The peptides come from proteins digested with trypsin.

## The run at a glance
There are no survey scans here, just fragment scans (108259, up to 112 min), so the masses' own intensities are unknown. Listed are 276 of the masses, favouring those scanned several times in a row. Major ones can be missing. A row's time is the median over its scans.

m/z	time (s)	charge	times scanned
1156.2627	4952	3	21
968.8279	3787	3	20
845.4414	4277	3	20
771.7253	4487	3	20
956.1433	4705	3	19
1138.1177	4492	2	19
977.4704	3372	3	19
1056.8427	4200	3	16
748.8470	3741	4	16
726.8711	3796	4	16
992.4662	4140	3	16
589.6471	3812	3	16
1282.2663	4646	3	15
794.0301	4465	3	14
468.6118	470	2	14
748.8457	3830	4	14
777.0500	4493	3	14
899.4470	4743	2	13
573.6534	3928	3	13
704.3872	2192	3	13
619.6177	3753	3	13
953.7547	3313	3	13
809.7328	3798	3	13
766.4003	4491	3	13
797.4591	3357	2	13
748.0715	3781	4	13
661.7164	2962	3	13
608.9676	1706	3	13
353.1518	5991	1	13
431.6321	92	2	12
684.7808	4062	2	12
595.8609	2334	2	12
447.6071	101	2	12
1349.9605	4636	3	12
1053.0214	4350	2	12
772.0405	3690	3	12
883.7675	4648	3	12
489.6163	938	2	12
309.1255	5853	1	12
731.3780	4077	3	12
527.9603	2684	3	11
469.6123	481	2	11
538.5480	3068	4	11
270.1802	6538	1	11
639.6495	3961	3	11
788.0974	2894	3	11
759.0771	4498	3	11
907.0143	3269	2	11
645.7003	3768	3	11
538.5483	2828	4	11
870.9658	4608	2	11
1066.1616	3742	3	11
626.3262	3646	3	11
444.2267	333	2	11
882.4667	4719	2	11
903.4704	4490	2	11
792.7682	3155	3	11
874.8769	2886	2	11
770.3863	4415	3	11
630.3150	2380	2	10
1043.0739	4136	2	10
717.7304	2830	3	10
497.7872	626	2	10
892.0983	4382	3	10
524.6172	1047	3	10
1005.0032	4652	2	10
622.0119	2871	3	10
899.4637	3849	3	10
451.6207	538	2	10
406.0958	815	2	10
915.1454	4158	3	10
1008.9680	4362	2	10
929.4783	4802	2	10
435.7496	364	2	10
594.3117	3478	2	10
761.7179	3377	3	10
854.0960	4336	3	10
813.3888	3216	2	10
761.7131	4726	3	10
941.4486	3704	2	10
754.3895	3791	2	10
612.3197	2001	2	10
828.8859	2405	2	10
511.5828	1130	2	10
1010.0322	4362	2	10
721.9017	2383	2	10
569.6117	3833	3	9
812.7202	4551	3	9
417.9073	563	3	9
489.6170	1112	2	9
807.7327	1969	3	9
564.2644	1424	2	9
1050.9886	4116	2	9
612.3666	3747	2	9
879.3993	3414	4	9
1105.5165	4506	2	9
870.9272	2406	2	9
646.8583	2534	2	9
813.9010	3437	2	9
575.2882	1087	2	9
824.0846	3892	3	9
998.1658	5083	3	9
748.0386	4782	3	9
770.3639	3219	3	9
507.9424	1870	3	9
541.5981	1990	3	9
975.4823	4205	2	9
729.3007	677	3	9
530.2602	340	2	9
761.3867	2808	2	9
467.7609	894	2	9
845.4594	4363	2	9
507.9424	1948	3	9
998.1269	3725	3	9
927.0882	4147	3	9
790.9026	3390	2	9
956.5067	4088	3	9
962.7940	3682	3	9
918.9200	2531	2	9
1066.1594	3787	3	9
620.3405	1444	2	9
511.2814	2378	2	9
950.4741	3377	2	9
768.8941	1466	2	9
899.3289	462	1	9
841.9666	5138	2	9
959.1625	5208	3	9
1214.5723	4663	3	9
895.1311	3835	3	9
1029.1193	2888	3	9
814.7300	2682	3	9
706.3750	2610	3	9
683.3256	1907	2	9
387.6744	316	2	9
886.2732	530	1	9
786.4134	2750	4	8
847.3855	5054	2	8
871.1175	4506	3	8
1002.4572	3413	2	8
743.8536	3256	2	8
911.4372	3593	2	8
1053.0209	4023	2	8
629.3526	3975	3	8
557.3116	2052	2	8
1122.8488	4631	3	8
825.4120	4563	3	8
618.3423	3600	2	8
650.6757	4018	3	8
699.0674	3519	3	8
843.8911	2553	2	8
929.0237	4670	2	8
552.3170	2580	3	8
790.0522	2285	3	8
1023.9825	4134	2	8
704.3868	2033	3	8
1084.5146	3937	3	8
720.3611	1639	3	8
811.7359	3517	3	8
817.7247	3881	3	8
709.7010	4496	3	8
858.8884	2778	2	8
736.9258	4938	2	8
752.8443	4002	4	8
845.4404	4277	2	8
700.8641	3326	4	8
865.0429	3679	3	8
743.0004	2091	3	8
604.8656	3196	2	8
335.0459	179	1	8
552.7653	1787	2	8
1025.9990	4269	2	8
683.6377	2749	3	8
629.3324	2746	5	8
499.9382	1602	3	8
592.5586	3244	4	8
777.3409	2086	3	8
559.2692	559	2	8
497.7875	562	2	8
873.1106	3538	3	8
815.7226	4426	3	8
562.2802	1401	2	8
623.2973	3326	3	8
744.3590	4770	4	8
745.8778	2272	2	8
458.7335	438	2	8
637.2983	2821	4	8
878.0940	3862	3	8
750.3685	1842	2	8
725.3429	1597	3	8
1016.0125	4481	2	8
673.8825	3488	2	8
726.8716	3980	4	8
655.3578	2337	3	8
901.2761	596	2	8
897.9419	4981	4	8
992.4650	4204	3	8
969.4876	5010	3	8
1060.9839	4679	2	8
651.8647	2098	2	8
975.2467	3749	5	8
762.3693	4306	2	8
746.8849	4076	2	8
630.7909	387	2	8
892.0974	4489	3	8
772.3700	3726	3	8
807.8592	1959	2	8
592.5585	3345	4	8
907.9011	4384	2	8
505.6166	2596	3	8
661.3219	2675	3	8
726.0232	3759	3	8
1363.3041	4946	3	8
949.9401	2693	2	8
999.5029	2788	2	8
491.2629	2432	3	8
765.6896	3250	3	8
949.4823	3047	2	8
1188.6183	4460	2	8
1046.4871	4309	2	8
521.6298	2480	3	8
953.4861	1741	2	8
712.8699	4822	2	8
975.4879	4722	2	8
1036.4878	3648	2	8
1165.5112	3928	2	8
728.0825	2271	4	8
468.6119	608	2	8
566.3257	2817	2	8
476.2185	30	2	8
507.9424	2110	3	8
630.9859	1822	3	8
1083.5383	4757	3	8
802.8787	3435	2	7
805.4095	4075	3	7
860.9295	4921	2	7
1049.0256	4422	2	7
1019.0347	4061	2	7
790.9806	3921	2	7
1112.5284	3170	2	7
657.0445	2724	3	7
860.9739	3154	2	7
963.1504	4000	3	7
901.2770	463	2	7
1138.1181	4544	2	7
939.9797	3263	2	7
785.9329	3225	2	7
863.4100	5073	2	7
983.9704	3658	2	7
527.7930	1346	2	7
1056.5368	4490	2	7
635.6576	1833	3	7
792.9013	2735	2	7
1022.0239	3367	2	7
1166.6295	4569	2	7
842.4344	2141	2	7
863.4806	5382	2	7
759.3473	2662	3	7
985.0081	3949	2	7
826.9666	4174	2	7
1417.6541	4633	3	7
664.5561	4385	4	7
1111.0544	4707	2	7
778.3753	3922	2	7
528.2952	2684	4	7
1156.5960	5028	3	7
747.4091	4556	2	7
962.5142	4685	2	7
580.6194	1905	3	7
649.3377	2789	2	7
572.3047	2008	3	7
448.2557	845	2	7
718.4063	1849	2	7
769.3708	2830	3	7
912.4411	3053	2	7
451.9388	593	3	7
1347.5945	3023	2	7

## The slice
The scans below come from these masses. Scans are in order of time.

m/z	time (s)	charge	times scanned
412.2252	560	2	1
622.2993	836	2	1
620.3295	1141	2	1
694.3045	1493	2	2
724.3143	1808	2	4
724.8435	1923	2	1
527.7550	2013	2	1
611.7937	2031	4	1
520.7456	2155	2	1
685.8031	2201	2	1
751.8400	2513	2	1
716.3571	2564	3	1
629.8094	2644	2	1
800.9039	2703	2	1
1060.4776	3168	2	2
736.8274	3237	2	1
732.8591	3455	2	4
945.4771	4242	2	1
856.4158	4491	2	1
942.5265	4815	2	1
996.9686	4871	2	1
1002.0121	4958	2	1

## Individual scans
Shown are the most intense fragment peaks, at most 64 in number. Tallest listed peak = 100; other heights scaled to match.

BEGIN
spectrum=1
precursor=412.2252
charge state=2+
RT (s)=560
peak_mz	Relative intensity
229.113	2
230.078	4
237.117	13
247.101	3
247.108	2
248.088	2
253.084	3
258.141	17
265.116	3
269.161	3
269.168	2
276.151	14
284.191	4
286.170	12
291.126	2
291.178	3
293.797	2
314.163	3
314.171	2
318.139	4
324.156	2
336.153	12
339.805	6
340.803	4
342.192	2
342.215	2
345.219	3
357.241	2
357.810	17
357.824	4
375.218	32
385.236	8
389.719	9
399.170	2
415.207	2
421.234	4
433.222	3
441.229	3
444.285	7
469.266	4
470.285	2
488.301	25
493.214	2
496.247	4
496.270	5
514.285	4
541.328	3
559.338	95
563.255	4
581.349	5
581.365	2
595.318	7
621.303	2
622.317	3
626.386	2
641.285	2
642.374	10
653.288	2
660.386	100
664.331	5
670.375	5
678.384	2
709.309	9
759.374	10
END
Suggested sequence: YTALVEK
P(correct): 90%
Peak identities:
| m/z | ion |
|---|---|
| 276.151 | y2 |
| 375.218 | y3 |
| 488.301 | y4 |
| 559.338 | y5 |
| 660.386 | y6 |
| 265.116 | b2 |
| 336.153 | b3 |
| 258.141 | y2-H2O |
| 470.285 | y4-H2O |
| 541.328 | y5-H2O |
| 642.374 | y6-H2O |
| 247.108 | b2-H2O |
| 318.139 | b3-H2O |
| 237.117 | a2 |
| 229.113 | VE internal |
| 284.191 | ALV internal |
| 286.170 | TAL internal |
| 385.236 | TALV internal |

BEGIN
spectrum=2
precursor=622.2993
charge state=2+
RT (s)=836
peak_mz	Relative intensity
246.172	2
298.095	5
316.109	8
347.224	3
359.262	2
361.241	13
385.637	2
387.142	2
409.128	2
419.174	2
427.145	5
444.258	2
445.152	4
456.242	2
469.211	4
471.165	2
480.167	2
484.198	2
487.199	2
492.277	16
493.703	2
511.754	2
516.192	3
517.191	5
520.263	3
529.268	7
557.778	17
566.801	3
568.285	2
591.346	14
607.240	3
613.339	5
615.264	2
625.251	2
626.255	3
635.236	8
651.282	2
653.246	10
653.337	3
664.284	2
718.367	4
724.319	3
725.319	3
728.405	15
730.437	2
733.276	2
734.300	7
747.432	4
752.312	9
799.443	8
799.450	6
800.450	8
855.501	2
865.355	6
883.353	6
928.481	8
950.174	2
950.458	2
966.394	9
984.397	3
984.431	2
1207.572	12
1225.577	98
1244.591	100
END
Suggested sequence: EGEEAHVMTLK
P(correct): 99%
Peak identities:
| m/z | ion |
|---|---|
| 361.241 | y3 |
| 492.277 | y4 |
| 591.346 | y5 |
| 728.405 | y6 |
| 799.450 | y7 |
| 928.481 | y8 |
| 529.268 | y9 2+ |
| 557.778 | y10 2+ |
| 316.109 | b3 |
| 445.152 | b4 |
| 516.192 | b5 |
| 653.246 | b6 |
| 752.312 | b7 |
| 883.353 | b8 |
| 984.397 | b9 |
| 520.263 | y9-H2O 2+ |
| 298.095 | b3-H2O |
| 427.145 | b4-H2O |
| 635.236 | b6-H2O |
| 734.300 | b7-H2O |
| 966.394 | b9-H2O |
| 625.251 | a6 |
| 724.319 | a7 |

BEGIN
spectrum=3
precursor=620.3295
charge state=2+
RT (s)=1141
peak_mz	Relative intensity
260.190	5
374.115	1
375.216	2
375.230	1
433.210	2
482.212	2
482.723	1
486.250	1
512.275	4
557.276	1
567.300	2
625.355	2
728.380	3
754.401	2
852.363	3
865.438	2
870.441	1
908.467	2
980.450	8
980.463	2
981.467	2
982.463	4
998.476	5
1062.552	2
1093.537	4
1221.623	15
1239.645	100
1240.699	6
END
Suggested sequence: KLEDELHDLK
P(correct): 99%
Peak identities:
| m/z | ion |
|---|---|
| 260.190 | y2 |
| 375.230 | y3 |
| 512.275 | y4 |
| 625.355 | y5 |
| 754.401 | y6 |
| 998.476 | y8 |
| 486.250 | b4 |
| 728.380 | b6 |
| 865.438 | b7 |
| 980.463 | b8 |
| 1093.537 | b9 |
| 981.467 | y8-NH3 |
| 482.212 | b8-NH3 2+ |
| 1239.645 | precursor |

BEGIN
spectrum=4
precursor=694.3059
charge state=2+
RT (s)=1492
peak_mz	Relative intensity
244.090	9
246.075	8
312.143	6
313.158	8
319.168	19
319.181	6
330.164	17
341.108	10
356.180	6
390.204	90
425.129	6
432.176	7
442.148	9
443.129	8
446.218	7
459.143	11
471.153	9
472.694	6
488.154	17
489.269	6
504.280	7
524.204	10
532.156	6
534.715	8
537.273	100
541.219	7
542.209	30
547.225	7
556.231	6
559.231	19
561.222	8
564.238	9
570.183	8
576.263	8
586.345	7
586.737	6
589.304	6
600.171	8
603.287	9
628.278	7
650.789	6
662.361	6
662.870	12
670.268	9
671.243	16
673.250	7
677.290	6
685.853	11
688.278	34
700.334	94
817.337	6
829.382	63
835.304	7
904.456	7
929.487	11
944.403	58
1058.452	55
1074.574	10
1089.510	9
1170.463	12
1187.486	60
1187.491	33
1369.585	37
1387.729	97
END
Suggested sequence: SIENDEYFAGSR
P(correct): 99%
Peak identities:
| m/z | ion |
|---|---|
| 319.168 | y3 |
| 390.204 | y4 |
| 537.273 | y5 |
| 700.334 | y6 |
| 829.382 | y7 |
| 944.403 | y8 |
| 1058.452 | y9 |
| 1187.491 | y10 |
| 650.789 | y11 2+ |
| 330.164 | b3 |
| 559.231 | b5 |
| 688.278 | b6 |
| 1170.463 | y10-NH3 |
| 541.219 | b5-H2O |
| 542.209 | b5-NH3 |
| 670.268 | b6-H2O |
| 671.243 | b6-NH3 |
| 244.090 | EN internal |

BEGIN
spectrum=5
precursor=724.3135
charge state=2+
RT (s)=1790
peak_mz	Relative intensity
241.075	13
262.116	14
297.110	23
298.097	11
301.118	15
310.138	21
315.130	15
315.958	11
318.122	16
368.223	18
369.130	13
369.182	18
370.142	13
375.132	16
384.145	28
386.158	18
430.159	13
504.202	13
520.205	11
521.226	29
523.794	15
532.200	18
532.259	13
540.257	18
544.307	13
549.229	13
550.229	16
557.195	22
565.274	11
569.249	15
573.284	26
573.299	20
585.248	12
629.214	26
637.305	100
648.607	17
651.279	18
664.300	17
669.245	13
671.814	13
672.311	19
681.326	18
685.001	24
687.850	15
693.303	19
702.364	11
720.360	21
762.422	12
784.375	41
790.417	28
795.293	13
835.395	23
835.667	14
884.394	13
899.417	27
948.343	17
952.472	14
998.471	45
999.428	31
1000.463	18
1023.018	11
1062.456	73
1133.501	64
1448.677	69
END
Suggested sequence: ANEAYDFPM[Oxidation]M[Oxidation]VK
P(correct): 99%
Peak identities:
| m/z | ion |
|---|---|
| 540.257 | y4 |
| 637.305 | y5 |
| 784.375 | y6 |
| 1062.456 | y8 |
| 1133.501 | y9 |
| 315.130 | b3 |
| 549.229 | b5 |
| 998.471 | y8-CH4SO |
| 532.200 | b5-NH3 |

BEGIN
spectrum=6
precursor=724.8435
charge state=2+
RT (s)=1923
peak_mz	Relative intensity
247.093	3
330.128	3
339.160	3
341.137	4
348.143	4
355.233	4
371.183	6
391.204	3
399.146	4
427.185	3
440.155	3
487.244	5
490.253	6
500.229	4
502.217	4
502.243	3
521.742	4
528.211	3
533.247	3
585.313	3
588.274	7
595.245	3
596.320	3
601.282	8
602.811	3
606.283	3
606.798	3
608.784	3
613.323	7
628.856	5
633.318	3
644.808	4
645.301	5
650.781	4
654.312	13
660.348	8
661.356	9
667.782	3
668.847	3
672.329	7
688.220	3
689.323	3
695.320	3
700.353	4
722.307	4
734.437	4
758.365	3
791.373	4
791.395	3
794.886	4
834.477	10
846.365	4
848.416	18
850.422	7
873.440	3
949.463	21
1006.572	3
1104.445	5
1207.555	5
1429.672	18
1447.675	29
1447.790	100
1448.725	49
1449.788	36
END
Suggested sequence: AAVEETGMGIVEDK
P(correct): 99%
Peak identities:
| m/z | ion |
|---|---|
| 490.253 | y4 |
| 660.348 | y6 |
| 791.395 | y7 |
| 848.416 | y8 |
| 949.463 | y9 |
| 1207.555 | y11 |
| 689.323 | y13 2+ |
| 500.229 | b5 |
| 601.282 | b6 |
| 846.365 | b9 |
| 585.313 | y5-H2O |
| 644.808 | y12-H2O 2+ |
| 645.301 | y12-NH3 2+ |

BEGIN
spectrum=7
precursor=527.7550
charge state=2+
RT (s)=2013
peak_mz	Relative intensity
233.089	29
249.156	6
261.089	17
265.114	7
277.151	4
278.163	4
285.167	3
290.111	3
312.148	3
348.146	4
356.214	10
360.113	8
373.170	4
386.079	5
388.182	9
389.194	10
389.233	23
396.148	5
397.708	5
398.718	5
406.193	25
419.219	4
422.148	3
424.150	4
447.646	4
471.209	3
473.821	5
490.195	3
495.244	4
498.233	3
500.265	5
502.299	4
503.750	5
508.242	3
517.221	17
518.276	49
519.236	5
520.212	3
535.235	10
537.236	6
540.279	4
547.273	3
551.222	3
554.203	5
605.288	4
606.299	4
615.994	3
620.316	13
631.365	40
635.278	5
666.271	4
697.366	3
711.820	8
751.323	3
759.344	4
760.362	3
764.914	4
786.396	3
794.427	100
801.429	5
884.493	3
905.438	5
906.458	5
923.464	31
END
Suggested sequence: unknown

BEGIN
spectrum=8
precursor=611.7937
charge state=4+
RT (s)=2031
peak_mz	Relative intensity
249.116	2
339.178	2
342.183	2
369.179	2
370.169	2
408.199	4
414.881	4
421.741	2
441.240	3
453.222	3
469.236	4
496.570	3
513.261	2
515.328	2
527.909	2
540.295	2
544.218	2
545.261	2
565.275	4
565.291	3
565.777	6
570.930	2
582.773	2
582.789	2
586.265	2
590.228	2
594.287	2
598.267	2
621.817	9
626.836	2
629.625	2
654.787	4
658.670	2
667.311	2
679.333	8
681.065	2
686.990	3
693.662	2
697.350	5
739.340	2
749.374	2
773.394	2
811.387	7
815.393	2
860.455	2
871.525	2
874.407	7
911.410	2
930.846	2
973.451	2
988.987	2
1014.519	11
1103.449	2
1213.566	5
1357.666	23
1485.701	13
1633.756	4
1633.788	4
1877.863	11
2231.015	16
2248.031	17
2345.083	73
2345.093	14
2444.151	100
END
Suggested sequence: VPGNTVENFEDIDKAPEERER
P(correct): 99%
Peak identities:
| m/z | ion |
|---|---|
| 815.393 | y6 |
| 408.199 | y6 2+ |
| 1014.519 | y8 |
| 565.291 | y9 2+ |
| 621.817 | y10 2+ |
| 414.881 | y10 3+ |
| 1357.666 | y11 |
| 679.333 | y11 2+ |
| 453.222 | y11 3+ |
| 1633.788 | y13 |
| 545.261 | y13 3+ |
| 874.407 | y14 2+ |
| 2248.031 | y19 |
| 2345.093 | y20 |
| 469.236 | b5 |
| 697.350 | b7 |
| 811.387 | b8 |
| 2231.015 | y19-NH3 |
| 441.240 | a5 |
| 2444.151 | precursor |
| 370.169 | PGNT internal |

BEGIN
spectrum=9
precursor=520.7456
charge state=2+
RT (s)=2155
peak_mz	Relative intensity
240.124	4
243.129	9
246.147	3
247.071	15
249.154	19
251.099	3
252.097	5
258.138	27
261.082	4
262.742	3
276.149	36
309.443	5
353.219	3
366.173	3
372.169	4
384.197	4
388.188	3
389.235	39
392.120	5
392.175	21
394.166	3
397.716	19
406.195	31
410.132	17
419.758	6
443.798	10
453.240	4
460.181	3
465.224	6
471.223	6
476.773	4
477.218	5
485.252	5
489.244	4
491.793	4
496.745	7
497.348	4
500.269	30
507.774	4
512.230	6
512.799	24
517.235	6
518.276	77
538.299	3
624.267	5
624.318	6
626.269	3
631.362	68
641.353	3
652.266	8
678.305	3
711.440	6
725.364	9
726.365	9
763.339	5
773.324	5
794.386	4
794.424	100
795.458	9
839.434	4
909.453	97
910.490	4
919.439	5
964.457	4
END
Suggested sequence: MDYLEIEK
P(correct): 99%
Peak identities:
| m/z | ion |
|---|---|
| 276.149 | y2 |
| 389.235 | y3 |
| 518.276 | y4 |
| 631.362 | y5 |
| 794.424 | y6 |
| 397.716 | y6 2+ |
| 909.453 | y7 |
| 247.071 | b2 |
| 410.132 | b3 |
| 652.266 | b5 |
| 258.138 | y2-H2O |
| 500.269 | y4-H2O |
| 392.120 | b3-H2O |
| 624.267 | a5 |
| 512.230 | precursor-NH3 2+ |
| 406.195 | YLE internal |

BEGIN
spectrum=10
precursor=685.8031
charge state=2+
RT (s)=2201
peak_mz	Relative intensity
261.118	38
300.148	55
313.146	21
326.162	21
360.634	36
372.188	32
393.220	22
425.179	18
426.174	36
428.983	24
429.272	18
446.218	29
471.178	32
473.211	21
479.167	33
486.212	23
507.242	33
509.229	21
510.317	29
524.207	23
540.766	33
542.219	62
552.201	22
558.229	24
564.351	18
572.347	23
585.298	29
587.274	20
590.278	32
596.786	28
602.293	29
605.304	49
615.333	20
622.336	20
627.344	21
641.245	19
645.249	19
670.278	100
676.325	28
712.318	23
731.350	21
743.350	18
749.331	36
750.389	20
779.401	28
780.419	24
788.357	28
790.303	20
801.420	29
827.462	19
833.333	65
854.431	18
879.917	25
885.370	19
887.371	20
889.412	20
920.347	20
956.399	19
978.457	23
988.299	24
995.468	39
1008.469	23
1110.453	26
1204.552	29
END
Suggested sequence: LFNYYGAADAEH
P(correct): 70%
Peak identities:
| m/z | ion |
|---|---|
| 471.178 | y4 |
| 542.219 | y5 |
| 670.278 | y7 |
| 833.333 | y8 |
| 1110.453 | y10 |
| 524.207 | y5-H2O |

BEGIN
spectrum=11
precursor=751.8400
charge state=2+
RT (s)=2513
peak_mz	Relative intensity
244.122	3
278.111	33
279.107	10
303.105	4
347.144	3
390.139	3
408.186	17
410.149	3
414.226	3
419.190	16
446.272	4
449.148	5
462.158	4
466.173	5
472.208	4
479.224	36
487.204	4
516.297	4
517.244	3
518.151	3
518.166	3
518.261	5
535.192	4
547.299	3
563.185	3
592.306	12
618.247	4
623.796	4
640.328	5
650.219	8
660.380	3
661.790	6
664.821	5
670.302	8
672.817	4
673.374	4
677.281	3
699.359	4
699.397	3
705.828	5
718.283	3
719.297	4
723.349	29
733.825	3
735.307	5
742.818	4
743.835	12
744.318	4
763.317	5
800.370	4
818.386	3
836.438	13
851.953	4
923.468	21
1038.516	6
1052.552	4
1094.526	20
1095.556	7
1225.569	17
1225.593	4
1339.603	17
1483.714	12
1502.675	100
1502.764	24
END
Suggested sequence: YNMGNSLMIAC[Carbamidomethyl]TK
P(correct): 99%
Peak identities:
| m/z | ion |
|---|---|
| 408.186 | y3 |
| 479.224 | y4 |
| 592.306 | y5 |
| 723.349 | y6 |
| 836.438 | y7 |
| 923.468 | y8 |
| 1094.526 | y10 |
| 1225.569 | y11 |
| 1339.603 | y12 |
| 670.302 | y12 2+ |
| 278.111 | b2 |
| 466.173 | b4 |
| 661.790 | y12-NH3 2+ |
| 449.148 | b4-NH3 |
| 563.185 | b5-NH3 |
| 650.219 | b6-NH3 |
| 763.317 | b7-NH3 |
| 742.818 | precursor-H2O 2+ |
| 1502.675 | precursor |
| 390.139 | MGNS internal |

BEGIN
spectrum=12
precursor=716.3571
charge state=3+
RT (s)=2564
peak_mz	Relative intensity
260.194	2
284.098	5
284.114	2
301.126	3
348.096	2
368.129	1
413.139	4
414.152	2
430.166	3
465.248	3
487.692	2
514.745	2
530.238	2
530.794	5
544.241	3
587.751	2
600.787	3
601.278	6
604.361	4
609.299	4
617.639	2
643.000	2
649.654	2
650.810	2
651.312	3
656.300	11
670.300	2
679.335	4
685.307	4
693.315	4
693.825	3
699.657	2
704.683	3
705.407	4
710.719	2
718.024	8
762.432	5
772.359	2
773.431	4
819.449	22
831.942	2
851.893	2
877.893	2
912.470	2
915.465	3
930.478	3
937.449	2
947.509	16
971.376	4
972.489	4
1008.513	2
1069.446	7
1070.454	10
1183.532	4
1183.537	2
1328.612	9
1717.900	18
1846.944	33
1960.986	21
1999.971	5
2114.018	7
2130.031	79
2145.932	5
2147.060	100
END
Suggested sequence: WNEGDTREVLQGGTGTSVIK
P(correct): 99%
Peak identities:
| m/z | ion |
|---|---|
| 260.194 | y2 |
| 604.361 | y6 |
| 705.407 | y7 |
| 762.432 | y8 |
| 819.449 | y9 |
| 947.509 | y10 |
| 530.794 | y11 2+ |
| 773.431 | y15 2+ |
| 1717.900 | y17 |
| 1846.944 | y18 |
| 1960.986 | y19 |
| 301.126 | b2 |
| 430.166 | b3 |
| 544.241 | b9 2+ |
| 600.787 | b10 2+ |
| 1328.612 | b11 |
| 693.315 | b12 2+ |
| 772.359 | b14 2+ |
| 930.478 | y10-NH3 |
| 465.248 | y10-H2O 2+ |
| 915.465 | y18-NH3 2+ |
| 972.489 | y19-NH3 2+ |
| 284.098 | b2-NH3 |
| 413.139 | b3-NH3 |
| 971.376 | b8-NH3 |
| 1069.446 | b9-H2O |
| 1070.454 | b9-NH3 |
| 1183.537 | b10-NH3 |
| 656.300 | b11-NH3 2+ |
| 2147.060 | precursor |

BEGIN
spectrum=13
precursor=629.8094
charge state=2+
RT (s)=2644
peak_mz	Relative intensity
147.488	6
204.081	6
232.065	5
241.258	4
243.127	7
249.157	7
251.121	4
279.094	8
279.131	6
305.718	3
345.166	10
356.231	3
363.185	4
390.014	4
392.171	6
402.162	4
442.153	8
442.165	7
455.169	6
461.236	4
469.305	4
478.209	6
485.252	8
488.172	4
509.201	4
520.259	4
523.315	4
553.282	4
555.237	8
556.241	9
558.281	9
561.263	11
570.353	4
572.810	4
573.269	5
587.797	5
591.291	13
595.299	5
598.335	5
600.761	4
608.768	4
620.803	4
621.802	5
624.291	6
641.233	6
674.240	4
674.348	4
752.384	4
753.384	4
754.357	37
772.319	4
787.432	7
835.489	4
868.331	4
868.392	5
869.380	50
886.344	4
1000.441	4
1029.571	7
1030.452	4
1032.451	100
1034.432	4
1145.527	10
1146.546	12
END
Suggested sequence: ILYDYLDQ[Deamidated]SK
P(correct): 95%
Peak identities:
| m/z | ion |
|---|---|
| 363.185 | y3 |
| 478.209 | y4 |
| 591.291 | y5 |
| 754.357 | y6 |
| 869.380 | y7 |
| 1032.451 | y8 |
| 1145.527 | y9 |
| 573.269 | y9 2+ |
| 620.803 | precursor-H2O 2+ |
| 279.094 | YD internal |
| 555.237 | LYDY internal |

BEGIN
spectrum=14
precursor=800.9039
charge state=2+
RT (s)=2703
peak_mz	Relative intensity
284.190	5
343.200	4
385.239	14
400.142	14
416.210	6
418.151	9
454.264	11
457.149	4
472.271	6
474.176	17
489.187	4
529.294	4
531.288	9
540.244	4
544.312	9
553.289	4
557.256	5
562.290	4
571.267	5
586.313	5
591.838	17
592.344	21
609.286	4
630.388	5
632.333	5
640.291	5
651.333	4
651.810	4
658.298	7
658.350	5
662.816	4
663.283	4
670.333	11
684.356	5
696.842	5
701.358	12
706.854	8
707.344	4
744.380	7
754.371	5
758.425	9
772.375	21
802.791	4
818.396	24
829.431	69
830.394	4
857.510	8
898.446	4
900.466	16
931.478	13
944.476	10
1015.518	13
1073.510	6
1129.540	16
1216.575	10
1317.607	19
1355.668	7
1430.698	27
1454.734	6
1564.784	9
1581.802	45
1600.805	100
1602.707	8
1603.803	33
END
Suggested sequence: GILTSGGDAPGMNAAIR
P(correct): 50%
Next best: GLLTSGGDAPGMNAAIR (confidence 50%)
The I/L forms fit the peaks equally well.
Peak identities for the first candidate:
| m/z | ion |
|---|---|
| 544.312 | y5 |
| 829.431 | y8 |
| 900.466 | y9 |
| 1129.540 | y12 |
| 1216.575 | y13 |
| 1317.607 | y14 |
| 1430.698 | y15 |
| 284.190 | b3 |
| 385.239 | b4 |
| 472.271 | b5 |
| 529.294 | b6 |
| 586.313 | b7 |
| 701.358 | b8 |
| 772.375 | b9 |
| 706.854 | y15-H2O 2+ |
| 707.344 | y15-NH3 2+ |
| 454.264 | b5-H2O |
| 754.371 | b9-H2O |
| 744.380 | a9 |
| 1600.805 | precursor |

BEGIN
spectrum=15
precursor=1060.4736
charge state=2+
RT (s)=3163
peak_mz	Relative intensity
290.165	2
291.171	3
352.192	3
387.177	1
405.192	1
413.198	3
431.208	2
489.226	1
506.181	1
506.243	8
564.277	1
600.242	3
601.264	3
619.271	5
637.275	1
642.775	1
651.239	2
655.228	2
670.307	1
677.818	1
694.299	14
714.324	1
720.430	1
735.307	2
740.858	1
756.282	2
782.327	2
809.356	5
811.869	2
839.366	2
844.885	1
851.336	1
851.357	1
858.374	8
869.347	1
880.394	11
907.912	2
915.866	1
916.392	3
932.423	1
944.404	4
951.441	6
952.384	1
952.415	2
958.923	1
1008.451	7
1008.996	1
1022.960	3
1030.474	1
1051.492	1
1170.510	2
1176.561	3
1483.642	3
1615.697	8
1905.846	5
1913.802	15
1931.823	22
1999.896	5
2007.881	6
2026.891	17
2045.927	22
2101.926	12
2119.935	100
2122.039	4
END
Suggested sequence: TLHPDNMAAGPASYGMTDTLG
P(correct): 99%
Peak identities:
| m/z | ion |
|---|---|
| 290.165 | y3 |
| 405.192 | y4 |
| 506.243 | y5 |
| 637.275 | y6 |
| 694.299 | y7 |
| 944.404 | y9 |
| 1905.846 | y19 |
| 352.192 | b3 |
| 564.277 | b5 |
| 809.356 | b7 |
| 880.394 | b8 |
| 951.441 | b9 |
| 1008.451 | b10 |
| 1176.561 | b12 |
| 1483.642 | b15 |
| 858.374 | b17 2+ |
| 1931.823 | b19 |
| 1022.960 | b20 2+ |
| 619.271 | y6-H2O |
| 839.366 | y8-H2O |
| 1913.802 | b19-H2O |
| 2026.891 | b20-H2O |
| 2119.935 | precursor |
| 431.208 | TDTL internal |
| 600.242 | PDNMAA internal |

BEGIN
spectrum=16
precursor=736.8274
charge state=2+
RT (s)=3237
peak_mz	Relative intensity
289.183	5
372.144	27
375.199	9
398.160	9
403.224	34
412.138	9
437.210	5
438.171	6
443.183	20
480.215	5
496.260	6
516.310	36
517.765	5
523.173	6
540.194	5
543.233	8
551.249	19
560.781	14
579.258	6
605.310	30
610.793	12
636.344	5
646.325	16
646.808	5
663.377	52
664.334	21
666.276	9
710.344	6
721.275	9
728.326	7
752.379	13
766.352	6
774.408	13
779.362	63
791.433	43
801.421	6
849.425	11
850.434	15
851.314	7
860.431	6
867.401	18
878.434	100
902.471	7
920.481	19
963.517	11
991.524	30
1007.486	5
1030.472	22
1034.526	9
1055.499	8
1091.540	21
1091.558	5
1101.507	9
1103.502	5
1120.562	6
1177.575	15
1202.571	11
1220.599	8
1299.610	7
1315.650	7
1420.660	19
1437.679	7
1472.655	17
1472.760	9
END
Suggested sequence: [Carbamidomethyl]-ANEAYDFPMMVK
P(correct): 35%
Peak identities:
| m/z | ion |
|---|---|
| 605.310 | y5 |
| 752.379 | y6 |
| 867.401 | y7 |
| 1030.472 | y8 |
| 1101.507 | y9 |
| 551.249 | y9 2+ |
| 372.144 | b3 |
| 443.183 | b4 |
| 721.275 | b6 |
| 851.314 | b7-NH3 |
| 728.326 | precursor-NH3 2+ |

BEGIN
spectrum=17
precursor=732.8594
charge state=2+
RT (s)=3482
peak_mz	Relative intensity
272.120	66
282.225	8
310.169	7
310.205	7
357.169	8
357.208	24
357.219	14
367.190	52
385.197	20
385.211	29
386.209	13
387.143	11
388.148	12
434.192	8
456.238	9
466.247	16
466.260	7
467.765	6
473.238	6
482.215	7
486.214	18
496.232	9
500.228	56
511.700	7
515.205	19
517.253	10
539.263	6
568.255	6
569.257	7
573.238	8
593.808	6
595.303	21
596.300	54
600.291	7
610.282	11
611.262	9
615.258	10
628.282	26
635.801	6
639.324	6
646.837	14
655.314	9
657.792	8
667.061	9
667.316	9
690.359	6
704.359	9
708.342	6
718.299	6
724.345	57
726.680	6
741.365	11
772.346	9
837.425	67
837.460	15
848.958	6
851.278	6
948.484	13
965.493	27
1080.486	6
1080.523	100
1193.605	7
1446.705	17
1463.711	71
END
Suggested sequence: GDVIDQLEEVGYK
P(correct): 99%
Peak identities:
| m/z | ion |
|---|---|
| 310.169 | y2 |
| 367.190 | y3 |
| 466.260 | y4 |
| 595.303 | y5 |
| 724.345 | y6 |
| 837.425 | y7 |
| 965.493 | y8 |
| 1080.523 | y9 |
| 1193.605 | y10 |
| 646.837 | y11 2+ |
| 704.359 | y12 2+ |
| 272.120 | b3 |
| 385.211 | b4 |
| 500.228 | b5 |
| 628.282 | b6 |
| 741.365 | b7 |
| 948.484 | y8-NH3 |
| 482.215 | b5-H2O |
| 610.282 | b6-H2O |
| 611.262 | b6-NH3 |
| 357.208 | a4 |
| 600.291 | a6 |
| 456.238 | VIDQ internal |
| 486.214 | DQLE internal |

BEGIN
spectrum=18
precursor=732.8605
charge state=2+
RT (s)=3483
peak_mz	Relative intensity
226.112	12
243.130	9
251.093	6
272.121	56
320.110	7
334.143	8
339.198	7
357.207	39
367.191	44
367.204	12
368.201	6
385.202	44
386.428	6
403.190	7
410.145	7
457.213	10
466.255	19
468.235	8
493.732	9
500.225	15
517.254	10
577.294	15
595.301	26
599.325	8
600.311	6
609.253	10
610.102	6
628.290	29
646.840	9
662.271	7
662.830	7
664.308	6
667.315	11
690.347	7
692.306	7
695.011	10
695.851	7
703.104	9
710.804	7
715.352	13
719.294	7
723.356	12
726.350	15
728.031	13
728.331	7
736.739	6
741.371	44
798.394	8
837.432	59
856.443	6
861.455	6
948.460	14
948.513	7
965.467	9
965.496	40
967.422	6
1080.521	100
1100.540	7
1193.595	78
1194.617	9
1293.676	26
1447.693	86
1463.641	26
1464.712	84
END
Same precursor as scan 17 and at about the same time. Shared peaks include scan 17's y3, y4, y5, y7, y8, y9, y10 and y11 2+.
Suggested sequence: GDVIDQLEEVGYK
P(correct): 99%
Peak identities:
| m/z | ion |
|---|---|
| 367.191 | y3 |
| 466.255 | y4 |
| 595.301 | y5 |
| 837.432 | y7 |
| 965.496 | y8 |
| 1080.521 | y9 |
| 1193.595 | y10 |
| 646.840 | y11 2+ |
| 272.121 | b3 |
| 385.202 | b4 |
| 500.225 | b5 |
| 628.290 | b6 |
| 741.371 | b7 |
| 577.294 | y5-H2O |
| 948.460 | y8-NH3 |
| 695.851 | y12-NH3 2+ |
| 723.356 | b7-H2O |
| 1464.712 | precursor |
| 243.130 | LE internal |

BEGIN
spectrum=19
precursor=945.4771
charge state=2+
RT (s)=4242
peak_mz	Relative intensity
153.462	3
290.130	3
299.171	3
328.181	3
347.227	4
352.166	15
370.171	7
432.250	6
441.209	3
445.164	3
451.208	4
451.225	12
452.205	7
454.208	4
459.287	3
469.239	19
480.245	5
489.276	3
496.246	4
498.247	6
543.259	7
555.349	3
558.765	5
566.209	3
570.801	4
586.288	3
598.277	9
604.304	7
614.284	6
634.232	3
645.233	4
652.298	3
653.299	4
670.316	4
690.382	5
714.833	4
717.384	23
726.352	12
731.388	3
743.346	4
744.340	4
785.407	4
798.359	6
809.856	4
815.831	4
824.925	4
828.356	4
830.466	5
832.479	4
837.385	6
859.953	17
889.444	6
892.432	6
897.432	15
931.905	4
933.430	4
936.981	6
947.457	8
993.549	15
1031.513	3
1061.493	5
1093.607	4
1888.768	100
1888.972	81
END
Suggested sequence: GNPTVEAEVYLLDGTVGR
P(correct): 99%
Peak identities:
| m/z | ion |
|---|---|
| 432.250 | y4 |
| 489.276 | y5 |
| 604.304 | y6 |
| 717.384 | y7 |
| 830.466 | y8 |
| 993.549 | y9 |
| 859.953 | y16 2+ |
| 370.171 | b4 |
| 469.239 | b5 |
| 598.277 | b6 |
| 798.359 | b8 |
| 897.432 | b9 |
| 586.288 | y6-H2O |
| 352.166 | b4-H2O |
| 451.225 | b5-H2O |
| 452.205 | b5-NH3 |
| 652.298 | b7-NH3 |
| 936.981 | precursor-NH3 2+ |

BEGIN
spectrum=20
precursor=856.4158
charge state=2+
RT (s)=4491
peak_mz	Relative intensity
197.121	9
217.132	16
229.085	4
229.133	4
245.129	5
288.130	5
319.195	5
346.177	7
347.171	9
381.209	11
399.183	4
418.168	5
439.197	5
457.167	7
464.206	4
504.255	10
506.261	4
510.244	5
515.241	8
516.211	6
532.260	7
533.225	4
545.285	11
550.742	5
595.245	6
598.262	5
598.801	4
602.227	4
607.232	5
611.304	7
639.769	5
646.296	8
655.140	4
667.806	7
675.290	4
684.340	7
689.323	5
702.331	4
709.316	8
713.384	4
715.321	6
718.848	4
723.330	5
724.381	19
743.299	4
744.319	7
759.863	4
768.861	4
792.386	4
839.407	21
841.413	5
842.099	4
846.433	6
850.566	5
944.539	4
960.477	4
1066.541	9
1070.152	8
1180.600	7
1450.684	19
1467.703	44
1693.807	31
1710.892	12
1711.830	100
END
Suggested sequence: MITWNNLDTLESFK
P(correct): 99%
Peak identities:
| m/z | ion |
|---|---|
| 381.209 | y3 |
| 510.244 | y4 |
| 724.381 | y6 |
| 839.407 | y7 |
| 1066.541 | y9 |
| 1467.703 | y12 |
| 245.129 | b2 |
| 346.177 | b3 |
| 532.260 | b4 |
| 646.296 | b5 |
| 1450.684 | y12-NH3 |
| 743.299 | b6-NH3 |
| 217.132 | a2 |
| 1711.830 | precursor |

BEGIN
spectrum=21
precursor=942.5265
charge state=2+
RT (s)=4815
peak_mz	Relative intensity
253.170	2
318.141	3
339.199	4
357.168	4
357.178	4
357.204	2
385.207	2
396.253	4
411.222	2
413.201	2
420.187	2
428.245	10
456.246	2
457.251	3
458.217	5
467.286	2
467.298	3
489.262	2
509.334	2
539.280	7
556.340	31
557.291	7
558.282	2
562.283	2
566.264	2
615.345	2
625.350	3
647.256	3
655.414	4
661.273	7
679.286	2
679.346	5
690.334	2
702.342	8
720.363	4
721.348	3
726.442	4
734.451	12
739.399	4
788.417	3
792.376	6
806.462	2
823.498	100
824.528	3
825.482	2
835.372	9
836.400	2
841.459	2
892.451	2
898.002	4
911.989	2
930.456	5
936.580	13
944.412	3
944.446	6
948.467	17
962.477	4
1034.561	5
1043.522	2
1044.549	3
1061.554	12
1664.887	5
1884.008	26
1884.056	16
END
Suggested sequence: GIVDATYDLIPAVKPQIA
P(correct): 99%
Peak identities:
| m/z | ion |
|---|---|
| 428.245 | y4 |
| 556.340 | y5 |
| 655.414 | y6 |
| 726.442 | y7 |
| 823.498 | y8 |
| 936.580 | y9 |
| 385.207 | b4 |
| 456.246 | b5 |
| 557.291 | b6 |
| 720.363 | b7 |
| 835.372 | b8 |
| 948.467 | b9 |
| 1061.554 | b10 |
| 841.459 | b16 2+ |
| 898.002 | b17 2+ |
| 411.222 | y4-NH3 |
| 806.462 | y8-NH3 |
| 539.280 | b6-H2O |
| 702.342 | b7-H2O |
| 930.456 | b9-H2O |
| 1043.522 | b10-H2O |
| 1664.887 | b16-NH3 |
| 339.199 | PQI internal |
| 467.298 | KPQI internal |

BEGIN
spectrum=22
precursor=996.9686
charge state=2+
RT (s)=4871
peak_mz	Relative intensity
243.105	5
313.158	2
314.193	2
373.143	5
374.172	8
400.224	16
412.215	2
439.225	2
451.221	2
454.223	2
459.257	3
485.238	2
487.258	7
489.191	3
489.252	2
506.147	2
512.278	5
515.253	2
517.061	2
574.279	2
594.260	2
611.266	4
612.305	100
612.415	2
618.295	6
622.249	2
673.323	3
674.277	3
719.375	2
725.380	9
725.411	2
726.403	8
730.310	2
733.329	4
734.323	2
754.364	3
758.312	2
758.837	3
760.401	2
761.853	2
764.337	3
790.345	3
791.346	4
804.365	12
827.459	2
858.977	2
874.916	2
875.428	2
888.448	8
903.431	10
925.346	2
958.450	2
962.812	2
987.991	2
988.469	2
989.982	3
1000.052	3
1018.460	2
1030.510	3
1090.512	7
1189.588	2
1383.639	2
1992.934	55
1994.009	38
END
Suggested sequence: IMELMDAVDSYIPDPQR
P(correct): 99%
Peak identities:
| m/z | ion |
|---|---|
| 400.224 | y3 |
| 515.253 | y4 |
| 612.305 | y5 |
| 725.380 | y6 |
| 888.448 | y7 |
| 1090.512 | y9 |
| 1189.588 | y10 |
| 874.916 | y15 2+ |
| 374.172 | b3 |
| 487.258 | b4 |
| 618.295 | b5 |
| 733.329 | b6 |
| 804.365 | b7 |
| 903.431 | b8 |
| 1018.460 | b9 |
| 958.450 | y8-NH3 |
| 875.428 | a8 |
| 988.469 | precursor-NH3 2+ |
| 1992.934 | precursor |

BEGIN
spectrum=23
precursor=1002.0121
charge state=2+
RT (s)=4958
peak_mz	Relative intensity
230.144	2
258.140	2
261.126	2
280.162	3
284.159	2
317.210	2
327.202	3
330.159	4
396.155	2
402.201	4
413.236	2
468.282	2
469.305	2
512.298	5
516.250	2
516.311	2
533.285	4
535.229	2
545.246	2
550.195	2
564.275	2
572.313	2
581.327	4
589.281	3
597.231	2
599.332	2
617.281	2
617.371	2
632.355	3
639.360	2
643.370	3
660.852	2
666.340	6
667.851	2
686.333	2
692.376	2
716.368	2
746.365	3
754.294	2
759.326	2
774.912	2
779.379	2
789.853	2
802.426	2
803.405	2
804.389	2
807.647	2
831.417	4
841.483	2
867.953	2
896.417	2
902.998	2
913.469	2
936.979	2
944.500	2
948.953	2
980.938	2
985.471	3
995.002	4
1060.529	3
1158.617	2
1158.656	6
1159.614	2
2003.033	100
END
Suggested sequence: IGVEISDMGLENIVSEGIK
P(correct): 90%
Peak identities:
| m/z | ion |
|---|---|
| 317.210 | y3 |
| 533.285 | y5 |
| 632.355 | y6 |
| 1158.617 | y11 |
| 746.365 | y14 2+ |
| 512.298 | b5 |
| 599.332 | b6 |
| 841.483 | y8-H2O |
| 581.327 | b6-H2O |
| 1159.614 | y11 isotope |

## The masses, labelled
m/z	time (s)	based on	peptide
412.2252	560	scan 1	YTALVEK
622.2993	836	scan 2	EGEEAHVMTLK
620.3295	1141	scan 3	KLEDELHDLK
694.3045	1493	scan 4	SIENDEYFAGSR
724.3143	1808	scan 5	ANEAYDFPM[Oxidation]M[Oxidation]VK
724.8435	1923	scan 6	AAVEETGMGIVEDK
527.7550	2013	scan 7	unknown
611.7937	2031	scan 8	VPGNTVENFEDIDKAPEERER
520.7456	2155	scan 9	MDYLEIEK
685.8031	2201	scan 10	LFNYYGAADAEH (uncertain)
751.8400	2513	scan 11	YNMGNSLMIAC[Carbamidomethyl]TK
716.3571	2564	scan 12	WNEGDTREVLQGGTGTSVIK
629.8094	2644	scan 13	ILYDYLDQ[Deamidated]SK
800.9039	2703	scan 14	GILTSGGDAPGMNAAIR (I or L uncertain)
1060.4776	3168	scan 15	TLHPDNMAAGPASYGMTDTLG
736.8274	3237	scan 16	[Carbamidomethyl]-ANEAYDFPMMVK (only a guess)
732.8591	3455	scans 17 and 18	GDVIDQLEEVGYK
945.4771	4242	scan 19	GNPTVEAEVYLLDGTVGR
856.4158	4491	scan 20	MITWNNLDTLESFK
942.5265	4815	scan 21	GIVDATYDLIPAVKPQIA
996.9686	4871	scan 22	IMELMDAVDSYIPDPQR
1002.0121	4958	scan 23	IGVEISDMGLENIVSEGIK